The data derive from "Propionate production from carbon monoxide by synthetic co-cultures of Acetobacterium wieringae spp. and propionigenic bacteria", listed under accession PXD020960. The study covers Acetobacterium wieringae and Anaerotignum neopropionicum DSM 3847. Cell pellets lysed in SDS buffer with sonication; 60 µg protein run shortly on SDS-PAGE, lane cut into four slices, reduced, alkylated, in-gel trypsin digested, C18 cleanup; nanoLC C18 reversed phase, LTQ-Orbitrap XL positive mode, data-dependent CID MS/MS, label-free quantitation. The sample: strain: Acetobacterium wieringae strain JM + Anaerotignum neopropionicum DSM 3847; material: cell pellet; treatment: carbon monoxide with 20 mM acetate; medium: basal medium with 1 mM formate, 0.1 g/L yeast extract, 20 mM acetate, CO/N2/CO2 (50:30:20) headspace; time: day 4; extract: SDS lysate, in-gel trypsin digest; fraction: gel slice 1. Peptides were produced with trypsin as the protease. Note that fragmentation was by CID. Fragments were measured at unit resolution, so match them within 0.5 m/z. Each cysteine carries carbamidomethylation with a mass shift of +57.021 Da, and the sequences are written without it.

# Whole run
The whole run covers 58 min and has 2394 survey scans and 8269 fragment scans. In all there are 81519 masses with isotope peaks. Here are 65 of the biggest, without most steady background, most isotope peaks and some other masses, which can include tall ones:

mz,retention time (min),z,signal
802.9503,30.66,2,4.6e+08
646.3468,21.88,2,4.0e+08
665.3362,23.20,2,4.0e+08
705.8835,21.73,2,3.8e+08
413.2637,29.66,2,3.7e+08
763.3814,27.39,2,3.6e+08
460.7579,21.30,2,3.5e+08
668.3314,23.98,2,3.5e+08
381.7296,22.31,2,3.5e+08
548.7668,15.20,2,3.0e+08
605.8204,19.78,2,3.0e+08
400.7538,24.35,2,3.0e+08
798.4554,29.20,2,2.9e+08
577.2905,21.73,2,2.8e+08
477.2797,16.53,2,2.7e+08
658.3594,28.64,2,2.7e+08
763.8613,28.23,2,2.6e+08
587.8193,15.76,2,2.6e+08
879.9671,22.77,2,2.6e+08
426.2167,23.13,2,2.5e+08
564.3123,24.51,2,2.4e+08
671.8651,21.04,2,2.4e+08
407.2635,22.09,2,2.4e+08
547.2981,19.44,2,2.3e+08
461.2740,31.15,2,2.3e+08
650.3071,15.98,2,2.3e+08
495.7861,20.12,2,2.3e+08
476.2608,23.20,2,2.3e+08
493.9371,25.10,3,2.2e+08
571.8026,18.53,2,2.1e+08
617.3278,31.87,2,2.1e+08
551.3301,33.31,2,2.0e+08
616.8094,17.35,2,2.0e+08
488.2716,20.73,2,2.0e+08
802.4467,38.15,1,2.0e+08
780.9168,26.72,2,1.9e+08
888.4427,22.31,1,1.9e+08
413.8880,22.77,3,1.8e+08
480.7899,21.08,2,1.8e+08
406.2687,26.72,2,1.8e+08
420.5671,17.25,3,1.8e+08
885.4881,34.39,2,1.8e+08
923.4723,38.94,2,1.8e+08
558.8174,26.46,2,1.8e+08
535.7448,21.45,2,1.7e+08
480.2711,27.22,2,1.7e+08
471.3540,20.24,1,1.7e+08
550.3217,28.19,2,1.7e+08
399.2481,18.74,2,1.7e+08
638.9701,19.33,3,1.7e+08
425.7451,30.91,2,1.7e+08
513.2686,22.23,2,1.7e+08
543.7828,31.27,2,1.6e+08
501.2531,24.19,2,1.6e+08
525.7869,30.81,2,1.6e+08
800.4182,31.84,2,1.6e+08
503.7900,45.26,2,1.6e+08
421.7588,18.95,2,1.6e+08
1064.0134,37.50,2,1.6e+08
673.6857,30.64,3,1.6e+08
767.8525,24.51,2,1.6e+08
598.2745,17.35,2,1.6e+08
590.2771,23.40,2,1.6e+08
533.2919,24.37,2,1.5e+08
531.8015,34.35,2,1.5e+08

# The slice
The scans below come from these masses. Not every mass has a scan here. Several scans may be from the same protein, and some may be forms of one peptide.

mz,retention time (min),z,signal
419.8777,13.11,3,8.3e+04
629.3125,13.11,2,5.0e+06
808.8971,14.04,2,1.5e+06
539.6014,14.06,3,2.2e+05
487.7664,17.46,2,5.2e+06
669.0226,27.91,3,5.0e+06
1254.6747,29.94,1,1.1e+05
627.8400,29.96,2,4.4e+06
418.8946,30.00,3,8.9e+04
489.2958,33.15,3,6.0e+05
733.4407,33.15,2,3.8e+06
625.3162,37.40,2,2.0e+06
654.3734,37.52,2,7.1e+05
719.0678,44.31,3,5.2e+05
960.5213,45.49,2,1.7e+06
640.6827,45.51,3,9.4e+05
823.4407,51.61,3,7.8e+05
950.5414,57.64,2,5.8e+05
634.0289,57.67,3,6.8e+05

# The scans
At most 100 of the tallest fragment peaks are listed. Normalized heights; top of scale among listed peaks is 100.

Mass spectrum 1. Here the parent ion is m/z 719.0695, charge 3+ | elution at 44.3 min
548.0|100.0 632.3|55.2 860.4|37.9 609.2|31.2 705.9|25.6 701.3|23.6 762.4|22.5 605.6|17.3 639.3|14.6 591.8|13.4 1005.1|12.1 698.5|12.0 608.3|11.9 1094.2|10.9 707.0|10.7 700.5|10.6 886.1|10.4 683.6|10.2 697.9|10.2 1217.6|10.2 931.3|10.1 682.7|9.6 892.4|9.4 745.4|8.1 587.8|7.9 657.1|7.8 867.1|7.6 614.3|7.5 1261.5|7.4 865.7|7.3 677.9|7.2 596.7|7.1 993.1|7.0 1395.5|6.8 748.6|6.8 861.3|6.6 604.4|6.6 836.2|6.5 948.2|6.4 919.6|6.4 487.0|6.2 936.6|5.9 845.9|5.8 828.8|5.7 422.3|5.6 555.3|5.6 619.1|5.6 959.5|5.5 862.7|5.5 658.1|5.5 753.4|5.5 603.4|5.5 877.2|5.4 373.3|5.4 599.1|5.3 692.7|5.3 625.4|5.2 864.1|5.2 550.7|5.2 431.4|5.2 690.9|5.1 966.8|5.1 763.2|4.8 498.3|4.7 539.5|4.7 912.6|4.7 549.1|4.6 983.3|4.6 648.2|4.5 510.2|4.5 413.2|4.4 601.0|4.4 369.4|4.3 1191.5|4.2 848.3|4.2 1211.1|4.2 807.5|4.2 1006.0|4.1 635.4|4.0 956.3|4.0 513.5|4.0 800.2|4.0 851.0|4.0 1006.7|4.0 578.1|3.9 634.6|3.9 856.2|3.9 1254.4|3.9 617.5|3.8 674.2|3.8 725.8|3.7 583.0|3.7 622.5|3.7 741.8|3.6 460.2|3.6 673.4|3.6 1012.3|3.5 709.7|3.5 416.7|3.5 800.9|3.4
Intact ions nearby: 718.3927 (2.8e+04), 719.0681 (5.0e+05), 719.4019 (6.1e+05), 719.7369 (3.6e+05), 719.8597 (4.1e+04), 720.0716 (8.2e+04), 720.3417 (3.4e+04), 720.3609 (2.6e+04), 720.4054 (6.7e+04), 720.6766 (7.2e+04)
Candidate peptides:
#1 GIITGLKPWESLDLPLQM(+15.99)K - 0.99
From: V-type ATP synthase subunit I (CLNEO_23330, A0A136WDI5, Anaerotignum neopropionicum)
Peak labels: y5+ 632.3, y6+ +L 745.4, y7+ +D 860.4, y13++ 800.9, y15++ +GL 886.1, b6+ 555.3, b7+ +K 683.6, b10++ +PWE 548.0, b11++ +S 591.8, b13++ +LD 705.9, b17++ 931.3, b18++ +M(+15.99) 1005.1, b12-H2O++ 639.3, b14++ or b8-H2O+ 762.4, y7+ 13C 861.3

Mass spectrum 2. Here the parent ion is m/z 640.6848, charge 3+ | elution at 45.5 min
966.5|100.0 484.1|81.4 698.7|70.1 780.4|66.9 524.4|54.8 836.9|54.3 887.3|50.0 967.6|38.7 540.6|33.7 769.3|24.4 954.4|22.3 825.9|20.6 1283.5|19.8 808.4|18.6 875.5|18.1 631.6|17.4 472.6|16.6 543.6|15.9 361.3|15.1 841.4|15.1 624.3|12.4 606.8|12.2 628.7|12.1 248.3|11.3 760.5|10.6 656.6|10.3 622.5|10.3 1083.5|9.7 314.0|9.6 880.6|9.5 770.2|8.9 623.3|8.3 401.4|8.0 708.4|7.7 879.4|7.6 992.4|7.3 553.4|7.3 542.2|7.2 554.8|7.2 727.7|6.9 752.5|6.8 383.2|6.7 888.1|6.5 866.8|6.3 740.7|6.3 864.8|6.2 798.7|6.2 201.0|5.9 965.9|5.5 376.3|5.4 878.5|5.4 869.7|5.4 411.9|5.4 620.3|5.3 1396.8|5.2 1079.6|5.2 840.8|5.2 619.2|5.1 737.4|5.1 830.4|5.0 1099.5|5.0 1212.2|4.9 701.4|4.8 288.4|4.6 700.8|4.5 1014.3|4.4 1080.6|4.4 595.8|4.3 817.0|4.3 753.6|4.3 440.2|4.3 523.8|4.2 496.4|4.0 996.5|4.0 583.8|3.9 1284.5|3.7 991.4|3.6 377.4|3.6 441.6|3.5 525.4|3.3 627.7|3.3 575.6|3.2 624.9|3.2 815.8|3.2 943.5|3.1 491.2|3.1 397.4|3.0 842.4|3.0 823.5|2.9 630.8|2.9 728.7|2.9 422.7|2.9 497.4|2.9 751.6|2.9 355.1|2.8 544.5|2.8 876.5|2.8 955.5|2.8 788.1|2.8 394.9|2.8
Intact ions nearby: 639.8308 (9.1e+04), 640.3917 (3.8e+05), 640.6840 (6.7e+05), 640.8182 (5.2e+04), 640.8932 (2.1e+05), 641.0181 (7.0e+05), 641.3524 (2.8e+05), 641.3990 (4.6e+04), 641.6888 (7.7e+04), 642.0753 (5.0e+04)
Candidate peptides:
#1 VAVIGGGDTALEEALYLTK - 0.99
From: Thioredoxin reductase (trxB, A0ABY6HH66)
Peak labels: y2+ +TK 248.3, y3+ +L 361.3, y4+ +Y 524.4, y6+ +AL 708.4, y8+ +EE 966.5, y8++ 484.1, y9+ +L 1079.6, y9++ 540.6, y15++ 769.3, y16++ +I 825.9, y17++ +V 875.5, b4+ 383.2, b5+ +G 440.2, b10+ 841.4, b11+ +L 954.4, b12+ +E 1083.5, b13++ +E 606.8, b15+ +AL 1396.8, b15++ 698.7, b16++ +Y 780.4, b17++ +L 836.9, b18++ +T 887.3, y15-H2O++ 760.5, y4+ 13C 525.4, b10+ 13C 842.4, b11+ 13C 955.5, y8+ 13C 967.6, y9+ 13C 1080.6

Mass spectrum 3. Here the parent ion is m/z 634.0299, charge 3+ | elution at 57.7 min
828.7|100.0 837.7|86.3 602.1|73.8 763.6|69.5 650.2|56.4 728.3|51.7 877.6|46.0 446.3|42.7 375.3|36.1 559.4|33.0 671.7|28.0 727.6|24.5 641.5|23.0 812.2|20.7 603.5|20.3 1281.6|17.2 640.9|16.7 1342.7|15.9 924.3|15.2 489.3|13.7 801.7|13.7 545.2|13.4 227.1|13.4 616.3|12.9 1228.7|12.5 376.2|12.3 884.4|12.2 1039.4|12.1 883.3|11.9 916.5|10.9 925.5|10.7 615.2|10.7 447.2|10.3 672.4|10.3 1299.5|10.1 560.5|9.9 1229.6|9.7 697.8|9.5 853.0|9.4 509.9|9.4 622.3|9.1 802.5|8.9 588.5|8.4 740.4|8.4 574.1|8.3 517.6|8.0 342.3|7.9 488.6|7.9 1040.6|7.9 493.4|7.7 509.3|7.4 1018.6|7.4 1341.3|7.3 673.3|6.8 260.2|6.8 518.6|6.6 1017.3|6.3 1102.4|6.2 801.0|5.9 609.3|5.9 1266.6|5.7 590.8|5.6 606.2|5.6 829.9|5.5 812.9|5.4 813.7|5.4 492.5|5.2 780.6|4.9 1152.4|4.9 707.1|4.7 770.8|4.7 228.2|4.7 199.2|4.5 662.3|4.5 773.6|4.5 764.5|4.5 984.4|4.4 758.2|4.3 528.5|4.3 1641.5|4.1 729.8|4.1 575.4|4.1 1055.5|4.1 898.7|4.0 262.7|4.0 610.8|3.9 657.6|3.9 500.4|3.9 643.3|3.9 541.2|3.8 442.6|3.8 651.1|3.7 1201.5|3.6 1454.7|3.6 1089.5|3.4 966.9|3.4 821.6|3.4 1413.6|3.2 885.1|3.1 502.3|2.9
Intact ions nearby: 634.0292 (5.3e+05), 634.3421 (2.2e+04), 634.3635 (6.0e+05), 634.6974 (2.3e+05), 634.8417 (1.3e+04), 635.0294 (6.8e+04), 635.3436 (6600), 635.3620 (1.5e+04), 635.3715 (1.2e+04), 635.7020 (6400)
Candidate peptides:
#1 LIDFIPLATDELLADIK - 0.99
From: Fumarylacetoacetate hydrolase family protein (ACWI_28430, A0A1F2PF67)
Peak labels: y2+ +IK 260.2, y3+ +D 375.3, y4+ +A 446.3, y5+ +L 559.4, y6+ +L 672.4, y8+ +DE 916.5, y9++ +T 509.3, y10++ +A 545.2, y12++ +PL 650.2, y15++ +DFI 837.7, b2+ +LI 227.1, b3+ +D 342.3, b4+ +F 489.3, b11+ 1228.7, b11++ 615.2, b12++ +L 671.7, b13+ +L 1454.7, b13++ 728.3, b14++ +A 763.6, b16++ +DI 877.6, y12-H2O++ 640.9, b12-H2O++ 662.3, b15-H2O++ 812.2, a2+ 199.2, y3+ 13C 376.2, y4+ 13C 447.2, y5+ 13C 560.5, b11+ 13C 1229.6

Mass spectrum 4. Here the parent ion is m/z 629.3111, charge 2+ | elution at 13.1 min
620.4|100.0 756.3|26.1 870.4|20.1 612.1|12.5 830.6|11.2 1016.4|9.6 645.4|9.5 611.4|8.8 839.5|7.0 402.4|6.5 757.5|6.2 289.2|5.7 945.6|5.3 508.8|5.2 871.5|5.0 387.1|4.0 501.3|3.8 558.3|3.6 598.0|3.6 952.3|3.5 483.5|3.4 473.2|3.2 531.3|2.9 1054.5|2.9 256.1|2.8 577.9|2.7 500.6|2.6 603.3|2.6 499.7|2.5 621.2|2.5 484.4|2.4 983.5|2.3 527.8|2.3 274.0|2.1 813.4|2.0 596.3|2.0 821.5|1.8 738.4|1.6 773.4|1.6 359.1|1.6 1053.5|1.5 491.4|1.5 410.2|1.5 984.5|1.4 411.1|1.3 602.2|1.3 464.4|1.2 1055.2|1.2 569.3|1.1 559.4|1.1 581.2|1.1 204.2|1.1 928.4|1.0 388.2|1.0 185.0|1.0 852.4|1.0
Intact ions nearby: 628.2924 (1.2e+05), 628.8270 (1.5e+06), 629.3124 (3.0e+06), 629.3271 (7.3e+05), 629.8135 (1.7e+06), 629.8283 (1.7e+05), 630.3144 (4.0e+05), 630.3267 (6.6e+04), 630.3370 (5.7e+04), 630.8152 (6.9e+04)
Candidate peptides:
#1 QIADGQNEINR - 0.99
From: V-type ATP synthase subunit I (CLNEO_23330, A0A136WDI5, Anaerotignum neopropionicum)
Peak labels: y2+ +NR 289.2, y3+ +I 402.4, y4+ +E 531.3, y5+ +N 645.4, y7+ +GQ 830.6, y8+ +D 945.6, y8++ 473.2, y9+ +A 1016.4, y9++ 508.8, y6-NH3+ 756.3, b8-NH3+ 839.5, parent-H2O++ 620.4

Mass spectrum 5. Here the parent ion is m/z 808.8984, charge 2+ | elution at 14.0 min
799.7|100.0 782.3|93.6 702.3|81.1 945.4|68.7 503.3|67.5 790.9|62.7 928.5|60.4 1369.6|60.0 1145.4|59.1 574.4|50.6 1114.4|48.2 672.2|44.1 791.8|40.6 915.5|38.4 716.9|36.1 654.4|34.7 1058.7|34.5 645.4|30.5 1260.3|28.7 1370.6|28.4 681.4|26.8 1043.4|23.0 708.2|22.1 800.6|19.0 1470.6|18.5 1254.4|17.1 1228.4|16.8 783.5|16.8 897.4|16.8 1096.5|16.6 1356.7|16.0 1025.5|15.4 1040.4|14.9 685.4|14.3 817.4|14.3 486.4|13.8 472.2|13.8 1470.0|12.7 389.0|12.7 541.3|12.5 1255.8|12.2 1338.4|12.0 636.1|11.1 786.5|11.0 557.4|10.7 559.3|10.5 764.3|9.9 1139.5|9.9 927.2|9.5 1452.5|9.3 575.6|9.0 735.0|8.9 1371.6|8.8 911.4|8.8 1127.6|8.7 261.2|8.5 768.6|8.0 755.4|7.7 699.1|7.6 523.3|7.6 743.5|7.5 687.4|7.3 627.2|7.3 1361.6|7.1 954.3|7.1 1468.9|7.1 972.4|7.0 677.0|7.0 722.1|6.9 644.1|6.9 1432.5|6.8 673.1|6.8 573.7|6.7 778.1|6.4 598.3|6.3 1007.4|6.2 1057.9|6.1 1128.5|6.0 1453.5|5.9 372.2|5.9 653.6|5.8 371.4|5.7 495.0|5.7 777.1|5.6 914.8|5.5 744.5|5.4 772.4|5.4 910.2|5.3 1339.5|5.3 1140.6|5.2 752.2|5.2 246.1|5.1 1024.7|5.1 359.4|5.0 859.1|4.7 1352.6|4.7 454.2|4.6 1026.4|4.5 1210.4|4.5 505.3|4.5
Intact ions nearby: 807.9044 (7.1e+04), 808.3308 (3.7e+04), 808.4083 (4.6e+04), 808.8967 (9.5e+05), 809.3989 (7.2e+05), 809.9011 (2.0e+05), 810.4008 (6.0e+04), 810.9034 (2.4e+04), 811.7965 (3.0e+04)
Candidate peptides:
#1 IAATDSLQN(+0.98)GAANQNK - 0.99
From: Chemotaxis protein CheA (cheA_1, A0A136WC50, Anaerotignum neopropionicum)
Peak labels: y2+ +NK 261.2, y3+ +Q 389.0, y4+ +N 503.3, y5+ +A 574.4, y6+ +A 645.4, y7+ +G 702.3, y8+ +N(+0.98) 817.4, y9+ +Q 945.4, y10+ +L 1058.7, y11+ +S 1145.4, y12+ +D 1260.3, y13+ +T 1361.6, y13++ 681.4, y14++ +A 716.9, b5+ 472.2, b6+ +S 559.3, b7+ +L 672.2, b9+ +QN(+0.98) 915.5, b10+ +G 972.4, b11+ +A 1043.4, b12+ +A 1114.4, b13+ +N 1228.4, b14+ +Q 1356.7, b15+ +N 1470.6, y3-NH3+ 372.2, y5-NH3+ 557.4, y6-H2O+ 627.2, y7-NH3+ 685.4, y11-H2O+ 1127.6, b5-H2O+ 454.2, b6-H2O+ 541.3, b7-H2O+ 654.4, b8-H2O+ 782.3, b9-H2O+ 897.4, b10-H2O+ 954.3, b11-H2O+ 1025.5, b12-H2O+ 1096.5, b15-H2O+ 1452.5, a8+ 772.4, parent-H2O++ 799.7, y5+ 13C 575.6, b7+ 13C 673.1

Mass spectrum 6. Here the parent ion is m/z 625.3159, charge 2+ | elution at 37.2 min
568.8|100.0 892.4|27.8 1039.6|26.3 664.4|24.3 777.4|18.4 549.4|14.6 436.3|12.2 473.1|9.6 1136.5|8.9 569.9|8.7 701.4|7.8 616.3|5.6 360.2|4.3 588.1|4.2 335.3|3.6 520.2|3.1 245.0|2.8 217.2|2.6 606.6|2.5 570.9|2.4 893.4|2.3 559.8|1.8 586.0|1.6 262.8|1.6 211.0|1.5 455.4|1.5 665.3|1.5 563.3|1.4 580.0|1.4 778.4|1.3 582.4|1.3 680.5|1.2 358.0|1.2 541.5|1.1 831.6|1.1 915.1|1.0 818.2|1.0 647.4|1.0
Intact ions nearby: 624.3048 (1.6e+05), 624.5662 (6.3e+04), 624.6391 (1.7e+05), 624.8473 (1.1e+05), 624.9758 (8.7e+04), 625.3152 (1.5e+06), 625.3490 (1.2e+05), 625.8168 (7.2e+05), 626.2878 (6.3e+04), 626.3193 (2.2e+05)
Candidate peptides:
#1 IPFDLDITCR - 0.99
From: Fumarylacetoacetate hydrolase family protein (ACWI_28430, A0A1F2PF67)
Peak labels: y2+ +CR 335.3, y3+ +T 436.3, y4+ +I 549.4, y5+ +D 664.4, y6+ +L 777.4, y7+ +D 892.4, y8+ +F 1039.6, y8++ 520.2, y9+ +P 1136.5, y9++ 568.8, b4+ 473.1, b6+ +LD 701.4, parent-H2O++ 616.3, y5+ 13C 665.3, y6+ 13C 778.4, y7+ 13C 893.4

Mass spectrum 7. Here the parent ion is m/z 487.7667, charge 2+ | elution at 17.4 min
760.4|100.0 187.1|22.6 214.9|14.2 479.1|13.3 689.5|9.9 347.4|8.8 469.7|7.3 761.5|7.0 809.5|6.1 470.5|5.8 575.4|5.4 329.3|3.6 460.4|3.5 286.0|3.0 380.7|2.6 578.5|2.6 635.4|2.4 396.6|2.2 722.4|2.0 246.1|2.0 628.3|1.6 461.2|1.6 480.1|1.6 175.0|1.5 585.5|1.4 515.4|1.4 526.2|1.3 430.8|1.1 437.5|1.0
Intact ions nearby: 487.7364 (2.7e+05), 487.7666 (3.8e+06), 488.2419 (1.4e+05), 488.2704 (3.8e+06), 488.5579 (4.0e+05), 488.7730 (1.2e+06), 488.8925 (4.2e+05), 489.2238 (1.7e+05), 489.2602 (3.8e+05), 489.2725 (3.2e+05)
Candidate peptides:
#1 TIANDITAR - 0.99
From: Fumarylacetoacetate hydrolase family protein (ACWI_28430, A0A1F2PF67)
Peak labels: y2+ +AR 246.1, y3+ +T 347.4, y4+ +I 460.4, y5+ +D 575.4, y6+ +N 689.5, y7+ +A 760.4, y7++ 380.7, b2+ +TI 214.9, b3+ +A 286.0, b6+ +NDI 628.3, y3-H2O+ 329.3, a2+ 187.1, parent-H2O++ 479.1, y7+ 13C 761.5

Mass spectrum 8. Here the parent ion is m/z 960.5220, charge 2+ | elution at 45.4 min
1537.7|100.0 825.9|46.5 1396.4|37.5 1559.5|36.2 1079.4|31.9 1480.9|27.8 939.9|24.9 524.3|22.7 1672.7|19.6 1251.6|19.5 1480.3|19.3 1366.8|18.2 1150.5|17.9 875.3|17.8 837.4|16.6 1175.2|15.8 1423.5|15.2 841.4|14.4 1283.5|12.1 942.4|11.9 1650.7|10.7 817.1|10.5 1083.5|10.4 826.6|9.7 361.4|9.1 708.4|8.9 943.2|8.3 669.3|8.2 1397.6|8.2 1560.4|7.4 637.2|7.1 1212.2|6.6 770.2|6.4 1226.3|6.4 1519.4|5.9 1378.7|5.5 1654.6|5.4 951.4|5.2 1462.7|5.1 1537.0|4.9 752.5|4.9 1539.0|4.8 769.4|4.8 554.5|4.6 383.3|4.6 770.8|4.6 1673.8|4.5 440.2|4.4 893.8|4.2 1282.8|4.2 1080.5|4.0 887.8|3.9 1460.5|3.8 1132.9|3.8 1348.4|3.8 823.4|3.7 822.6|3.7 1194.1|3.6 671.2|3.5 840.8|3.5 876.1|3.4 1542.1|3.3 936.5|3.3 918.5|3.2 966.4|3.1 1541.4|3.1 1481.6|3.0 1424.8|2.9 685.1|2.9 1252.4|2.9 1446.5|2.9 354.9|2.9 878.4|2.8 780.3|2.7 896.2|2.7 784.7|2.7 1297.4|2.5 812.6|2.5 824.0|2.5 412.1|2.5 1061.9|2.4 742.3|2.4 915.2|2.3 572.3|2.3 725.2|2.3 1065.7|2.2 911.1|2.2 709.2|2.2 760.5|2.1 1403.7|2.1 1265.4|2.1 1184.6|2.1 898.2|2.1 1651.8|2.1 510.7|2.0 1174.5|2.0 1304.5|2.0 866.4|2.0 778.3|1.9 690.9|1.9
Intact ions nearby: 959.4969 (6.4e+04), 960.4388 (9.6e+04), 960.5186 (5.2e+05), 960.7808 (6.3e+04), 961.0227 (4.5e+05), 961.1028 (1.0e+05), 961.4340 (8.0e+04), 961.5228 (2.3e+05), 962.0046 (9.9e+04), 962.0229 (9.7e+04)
The same neutral mass as scan 2, in a different charge state and at about the same time. Recurring here: that scan's b15+, y3+, y4+, y6+, y8+, y9+, y16++ and y17++.
Candidate peptides:
#1 VAVIGGGDTALEEALYLTK - 0.99
From: Thioredoxin reductase (trxB, A0ABY6HH66)
Peak labels: y3+ +LTK 361.4, y4+ +Y 524.3, y5+ +L 637.2, y6+ +A 708.4, y7+ +E 837.4, y8+ +E 966.4, y9+ +L 1079.4, y10+ +A 1150.5, y11+ +T 1251.6, y12+ +D 1366.8, y13+ +G 1423.5, y14+ +G 1480.9, y15+ +G 1537.7, y16+ +I 1650.7, y16++ 825.9, y17++ +V 875.3, b4+ 383.3, b5+ +G 440.2, b8+ +GGD 669.3, b9+ +T 770.2, b10+ +A 841.4, b12+ +LE 1083.5, b14+ +EA 1283.5, b15+ +L 1396.4, b16+ +Y 1559.5, b17+ +L 1672.7, y14-H2O+ 1462.7, b10-H2O+ 823.4, b11-H2O+ 936.5, b14-H2O+ 1265.4, b15-H2O+ 1378.7, a5+ 412.1, a9+ 742.3, y6+ 13C 709.2, y9+ 13C 1080.5, y11+ 13C 1252.4, b15+ 13C 1397.6, b16+ 13C 1560.4, y16+ 13C 1651.8, b17+ 13C 1673.8

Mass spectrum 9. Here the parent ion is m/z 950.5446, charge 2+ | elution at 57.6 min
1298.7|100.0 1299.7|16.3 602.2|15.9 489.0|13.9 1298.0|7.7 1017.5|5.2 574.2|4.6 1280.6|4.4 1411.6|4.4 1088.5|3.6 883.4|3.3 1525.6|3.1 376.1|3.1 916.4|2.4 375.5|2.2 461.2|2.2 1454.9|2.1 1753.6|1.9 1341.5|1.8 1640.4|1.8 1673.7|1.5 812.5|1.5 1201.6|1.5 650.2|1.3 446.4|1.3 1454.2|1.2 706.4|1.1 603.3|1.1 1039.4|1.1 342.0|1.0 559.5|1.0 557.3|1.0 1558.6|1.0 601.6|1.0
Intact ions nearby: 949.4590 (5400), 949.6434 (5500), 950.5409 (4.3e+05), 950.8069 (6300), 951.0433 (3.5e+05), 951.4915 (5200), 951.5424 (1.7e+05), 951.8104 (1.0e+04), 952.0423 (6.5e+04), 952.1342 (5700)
The same neutral mass as scan 3, in a different charge state and at about the same time. Shared peaks include that scan's b4+, b13+ and y8+.
Candidate peptides:
#1 LIDFIPLATDELLADIK - 0.99
From: Fumarylacetoacetate hydrolase family protein (ACWI_28430, A0A1F2PF67)
Peak labels: y8+ 916.4, y9+ +T 1017.5, y10+ +A 1088.5, y12+ +PL 1298.7, y13+ +I 1411.6, b4+ 489.0, b5+ +I 602.2, b8+ +PLA 883.4, b12+ 1341.5, b13+ +L 1454.9, b14+ +A 1525.6, y12-H2O+ 1280.6, a4+ 461.2, a5+ 574.2, b5+ 13C 603.3, y12+ 13C 1299.7

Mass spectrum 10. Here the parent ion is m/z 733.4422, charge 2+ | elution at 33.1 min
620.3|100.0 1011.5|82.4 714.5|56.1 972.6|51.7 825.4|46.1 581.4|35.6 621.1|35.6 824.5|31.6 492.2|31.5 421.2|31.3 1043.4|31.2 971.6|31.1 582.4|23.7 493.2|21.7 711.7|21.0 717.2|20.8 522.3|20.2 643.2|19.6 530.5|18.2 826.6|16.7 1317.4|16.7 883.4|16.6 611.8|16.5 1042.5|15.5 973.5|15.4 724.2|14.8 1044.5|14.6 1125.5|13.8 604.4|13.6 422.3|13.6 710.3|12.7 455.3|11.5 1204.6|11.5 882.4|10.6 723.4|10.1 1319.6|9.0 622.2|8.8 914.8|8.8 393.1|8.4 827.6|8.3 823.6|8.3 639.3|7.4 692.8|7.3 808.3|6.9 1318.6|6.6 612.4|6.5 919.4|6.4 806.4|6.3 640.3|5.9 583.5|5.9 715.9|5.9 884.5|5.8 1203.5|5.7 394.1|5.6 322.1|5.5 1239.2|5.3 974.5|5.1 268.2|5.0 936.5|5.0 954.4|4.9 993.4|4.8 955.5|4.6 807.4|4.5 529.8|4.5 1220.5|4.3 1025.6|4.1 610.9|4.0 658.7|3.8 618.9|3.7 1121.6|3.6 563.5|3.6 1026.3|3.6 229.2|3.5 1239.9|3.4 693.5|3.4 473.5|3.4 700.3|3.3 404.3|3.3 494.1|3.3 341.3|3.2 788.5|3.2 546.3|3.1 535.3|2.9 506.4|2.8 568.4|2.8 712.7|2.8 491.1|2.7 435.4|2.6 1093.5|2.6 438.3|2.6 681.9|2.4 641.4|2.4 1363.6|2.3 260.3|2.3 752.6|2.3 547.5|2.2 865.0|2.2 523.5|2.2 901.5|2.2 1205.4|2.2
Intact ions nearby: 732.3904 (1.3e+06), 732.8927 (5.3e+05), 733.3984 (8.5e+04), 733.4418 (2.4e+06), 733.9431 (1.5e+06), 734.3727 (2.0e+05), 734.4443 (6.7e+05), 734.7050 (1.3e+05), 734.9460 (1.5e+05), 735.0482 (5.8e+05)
Candidate peptides:
#1 LLNNPSIALGQVVK - 0.99
From: Na/Pi cotransporter family protein (FXB42_08580, A0A5D0WNT8)
Peak labels: y5+ 530.5, y6+ +L 643.2, y7+ +A 714.5, y9+ +SI 914.8, y10+ +P 1011.5, y11+ +N 1125.5, y12++ +N 620.3, b3+ +LLN 341.3, b4+ +N 455.3, b6+ +PS 639.3, b7+ +I 752.6, b8+ +A 823.6, b9+ +L 936.5, b11+ +GQ 1121.6, b13+ +VV 1319.6, y2-NH3+ 229.2, b4-NH3+ 438.3, b5-NH3+ 535.3, b8-NH3+ 806.4, parent-H2O++ 724.2

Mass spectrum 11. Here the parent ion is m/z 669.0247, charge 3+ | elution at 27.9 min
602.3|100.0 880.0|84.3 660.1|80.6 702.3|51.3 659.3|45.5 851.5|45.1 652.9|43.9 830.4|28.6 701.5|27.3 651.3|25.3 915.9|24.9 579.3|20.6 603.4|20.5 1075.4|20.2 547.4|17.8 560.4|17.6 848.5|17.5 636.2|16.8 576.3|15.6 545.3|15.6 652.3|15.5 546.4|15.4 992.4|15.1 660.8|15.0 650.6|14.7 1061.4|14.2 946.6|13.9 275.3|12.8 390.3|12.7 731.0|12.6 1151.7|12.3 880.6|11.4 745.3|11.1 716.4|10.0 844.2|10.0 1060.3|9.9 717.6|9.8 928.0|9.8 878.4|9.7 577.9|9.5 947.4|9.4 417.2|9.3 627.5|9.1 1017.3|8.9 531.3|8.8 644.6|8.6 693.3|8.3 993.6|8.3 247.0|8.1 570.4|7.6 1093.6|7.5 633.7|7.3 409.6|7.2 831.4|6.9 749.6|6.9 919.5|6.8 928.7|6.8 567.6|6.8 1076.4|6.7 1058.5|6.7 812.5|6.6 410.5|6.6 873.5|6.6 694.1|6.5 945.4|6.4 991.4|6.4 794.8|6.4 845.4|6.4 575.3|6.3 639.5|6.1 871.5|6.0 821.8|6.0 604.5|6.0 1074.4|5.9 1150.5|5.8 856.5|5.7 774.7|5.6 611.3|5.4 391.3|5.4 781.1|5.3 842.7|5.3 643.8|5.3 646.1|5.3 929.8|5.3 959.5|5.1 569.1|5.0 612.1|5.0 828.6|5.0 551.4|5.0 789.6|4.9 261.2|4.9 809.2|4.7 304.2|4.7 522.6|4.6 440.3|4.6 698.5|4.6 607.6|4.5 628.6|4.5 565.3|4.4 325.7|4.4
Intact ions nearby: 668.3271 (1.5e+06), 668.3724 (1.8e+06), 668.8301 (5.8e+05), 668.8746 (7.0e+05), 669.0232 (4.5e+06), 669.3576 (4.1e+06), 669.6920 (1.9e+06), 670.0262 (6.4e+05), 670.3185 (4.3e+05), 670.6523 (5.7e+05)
Candidate peptides:
#1 VFVGQKPNSEAFVGQLER - 0.99
From: Thioredoxin reductase (trxB, A0ABY6HH66)
Peak labels: y2+ +ER 304.2, y3+ +L 417.2, y4+ +Q 545.3, y5+ +G 602.3, y6+ +V 701.5, y7+ +F 848.5, y8+ +A 919.5, y16++ 880.0, y17+++ +F 636.2, b2+ +VF 247.0, b5+ +VGQ 531.3, b6+ +K 659.3, b11++ 579.3, b12++ +F 652.9, b13++ +V 702.3, b14++ +G 731.0, b16++ +QL 851.5, b17++ +E 915.9, b13-H2O++ 693.3, y15++ or y7-H2O+ 830.4, y5+ 13C 603.4

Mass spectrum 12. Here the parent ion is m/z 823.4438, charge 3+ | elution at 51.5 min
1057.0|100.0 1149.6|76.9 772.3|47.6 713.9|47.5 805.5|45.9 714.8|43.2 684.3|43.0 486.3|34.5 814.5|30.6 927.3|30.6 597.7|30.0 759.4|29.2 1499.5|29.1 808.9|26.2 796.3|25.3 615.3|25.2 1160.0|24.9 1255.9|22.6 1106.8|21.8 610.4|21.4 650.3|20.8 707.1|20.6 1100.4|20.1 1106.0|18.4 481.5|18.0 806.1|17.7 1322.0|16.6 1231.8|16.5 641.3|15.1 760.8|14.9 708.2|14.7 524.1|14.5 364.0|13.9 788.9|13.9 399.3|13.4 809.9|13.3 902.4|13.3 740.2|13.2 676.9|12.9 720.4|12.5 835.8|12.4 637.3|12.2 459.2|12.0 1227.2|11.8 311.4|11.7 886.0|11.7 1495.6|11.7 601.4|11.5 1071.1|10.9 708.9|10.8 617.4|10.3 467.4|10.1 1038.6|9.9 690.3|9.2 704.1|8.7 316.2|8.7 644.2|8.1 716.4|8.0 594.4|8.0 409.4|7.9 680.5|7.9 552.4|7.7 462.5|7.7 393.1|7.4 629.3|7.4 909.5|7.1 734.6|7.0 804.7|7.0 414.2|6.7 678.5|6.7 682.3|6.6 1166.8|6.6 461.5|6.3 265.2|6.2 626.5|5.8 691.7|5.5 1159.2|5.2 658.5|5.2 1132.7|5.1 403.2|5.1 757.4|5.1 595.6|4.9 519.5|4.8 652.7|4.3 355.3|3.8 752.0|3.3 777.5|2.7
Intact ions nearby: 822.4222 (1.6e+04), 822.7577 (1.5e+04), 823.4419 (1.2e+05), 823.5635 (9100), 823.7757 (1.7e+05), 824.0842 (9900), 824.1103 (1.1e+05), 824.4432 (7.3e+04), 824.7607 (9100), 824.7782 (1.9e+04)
Candidate peptides: no peptide assigned

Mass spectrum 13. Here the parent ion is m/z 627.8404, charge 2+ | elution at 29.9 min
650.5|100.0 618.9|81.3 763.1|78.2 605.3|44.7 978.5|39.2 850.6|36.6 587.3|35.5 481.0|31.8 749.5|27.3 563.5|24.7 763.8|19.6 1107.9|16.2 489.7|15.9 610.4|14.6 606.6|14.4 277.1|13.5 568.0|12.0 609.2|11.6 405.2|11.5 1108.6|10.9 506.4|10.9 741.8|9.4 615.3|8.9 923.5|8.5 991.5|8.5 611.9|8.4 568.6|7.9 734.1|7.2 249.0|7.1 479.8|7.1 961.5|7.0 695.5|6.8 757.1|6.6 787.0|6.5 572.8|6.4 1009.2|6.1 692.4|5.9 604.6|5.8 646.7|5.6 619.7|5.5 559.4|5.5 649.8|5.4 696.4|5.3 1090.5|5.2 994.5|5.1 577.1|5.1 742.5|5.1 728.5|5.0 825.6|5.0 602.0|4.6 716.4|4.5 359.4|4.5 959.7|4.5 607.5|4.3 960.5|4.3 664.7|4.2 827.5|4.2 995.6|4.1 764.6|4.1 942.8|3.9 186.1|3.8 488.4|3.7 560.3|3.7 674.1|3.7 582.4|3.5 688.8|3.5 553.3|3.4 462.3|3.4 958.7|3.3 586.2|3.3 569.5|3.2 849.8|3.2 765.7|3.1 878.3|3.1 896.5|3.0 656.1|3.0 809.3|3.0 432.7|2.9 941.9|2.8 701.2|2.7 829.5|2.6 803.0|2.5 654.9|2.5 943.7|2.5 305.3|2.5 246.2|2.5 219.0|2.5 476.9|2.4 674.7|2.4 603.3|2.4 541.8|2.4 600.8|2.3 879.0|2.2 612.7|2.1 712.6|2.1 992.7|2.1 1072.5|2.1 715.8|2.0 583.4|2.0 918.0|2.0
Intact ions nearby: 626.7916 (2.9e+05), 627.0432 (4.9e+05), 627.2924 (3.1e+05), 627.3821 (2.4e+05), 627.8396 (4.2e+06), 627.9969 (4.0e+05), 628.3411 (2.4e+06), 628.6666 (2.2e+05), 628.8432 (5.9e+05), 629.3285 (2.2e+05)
Candidate peptides:
#1 FEQTVSGFIVK - 0.99
From: Thioredoxin reductase (trxB, A0ABY6HH66)
Peak labels: y2+ +VK 246.2, y3+ +I 359.4, y5+ +GF 563.5, y6+ +S 650.5, y8+ +TV 850.6, y9+ +Q 978.5, y9++ 489.7, y10+ +E 1107.9, b2+ +FE 277.1, b3+ +Q 405.2, b5+ +TV 605.3, b6+ +S 692.4, b8+ +GF 896.5, b10+ +IV 1108.6, y9-H2O++ 481.0, b5-H2O+ 587.3, b9-H2O+ 991.5, y4+ or b4+ 506.4, y7+ or b7+ 749.5, parent-H2O++ 618.9

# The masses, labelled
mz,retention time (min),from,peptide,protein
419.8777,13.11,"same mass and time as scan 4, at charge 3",QIADGQNEINR,V-type ATP synthase subunit I (A0A136WDI5)
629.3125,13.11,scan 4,QIADGQNEINR,V-type ATP synthase subunit I (A0A136WDI5)
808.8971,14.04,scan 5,IAATDSLQN(+0.98)GAANQNK,Chemotaxis protein CheA (A0A136WC50)
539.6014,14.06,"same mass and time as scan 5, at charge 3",IAATDSLQN(+0.98)GAANQNK,Chemotaxis protein CheA (A0A136WC50)
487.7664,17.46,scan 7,TIANDITAR,Fumarylacetoacetate hydrolase family protein (A0A1F2PF67)
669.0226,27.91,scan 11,VFVGQKPNSEAFVGQLER,trxB
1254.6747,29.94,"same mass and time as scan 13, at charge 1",FEQTVSGFIVK,trxB
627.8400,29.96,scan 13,FEQTVSGFIVK,trxB
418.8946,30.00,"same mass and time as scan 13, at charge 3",FEQTVSGFIVK,trxB
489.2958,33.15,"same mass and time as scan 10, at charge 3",LLNNPSIALGQVVK,Na/Pi cotransporter family protein (A0A5D0WNT8)
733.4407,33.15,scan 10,LLNNPSIALGQVVK,Na/Pi cotransporter family protein (A0A5D0WNT8)
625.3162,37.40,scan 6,IPFDLDITCR,Fumarylacetoacetate hydrolase family protein (A0A1F2PF67)
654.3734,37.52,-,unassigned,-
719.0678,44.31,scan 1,GIITGLKPWESLDLPLQM(+15.99)K,V-type ATP synthase subunit I (A0A136WDI5)
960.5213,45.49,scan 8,VAVIGGGDTALEEALYLTK,trxB
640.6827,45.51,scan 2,VAVIGGGDTALEEALYLTK,trxB
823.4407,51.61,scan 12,unassigned,-
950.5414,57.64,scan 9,LIDFIPLATDELLADIK,Fumarylacetoacetate hydrolase family protein (A0A1F2PF67)
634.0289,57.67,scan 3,LIDFIPLATDELLADIK,Fumarylacetoacetate hydrolase family protein (A0A1F2PF67)

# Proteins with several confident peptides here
- Scans 1 and 4: 2 peptides of V-type ATP synthase subunit I (CLNEO_23330, A0A136WDI5, Anaerotignum neopropionicum). These scans cover residues 128-138 and 141-159 of its 671 residues.
- Scans 2, 8, 11 and 13: 3 peptides of Thioredoxin reductase (trxB, A0ABY6HH66). These scans cover residues 84-94, 145-163 and 233-250 of its 305 residues.
- Scans 3, 6, 7 and 9: 3 peptides of Fumarylacetoacetate hydrolase family protein (ACWI_28430, A0A1F2PF67). These scans cover residues 42-58, 171-179 and 212-221 of its 297 residues.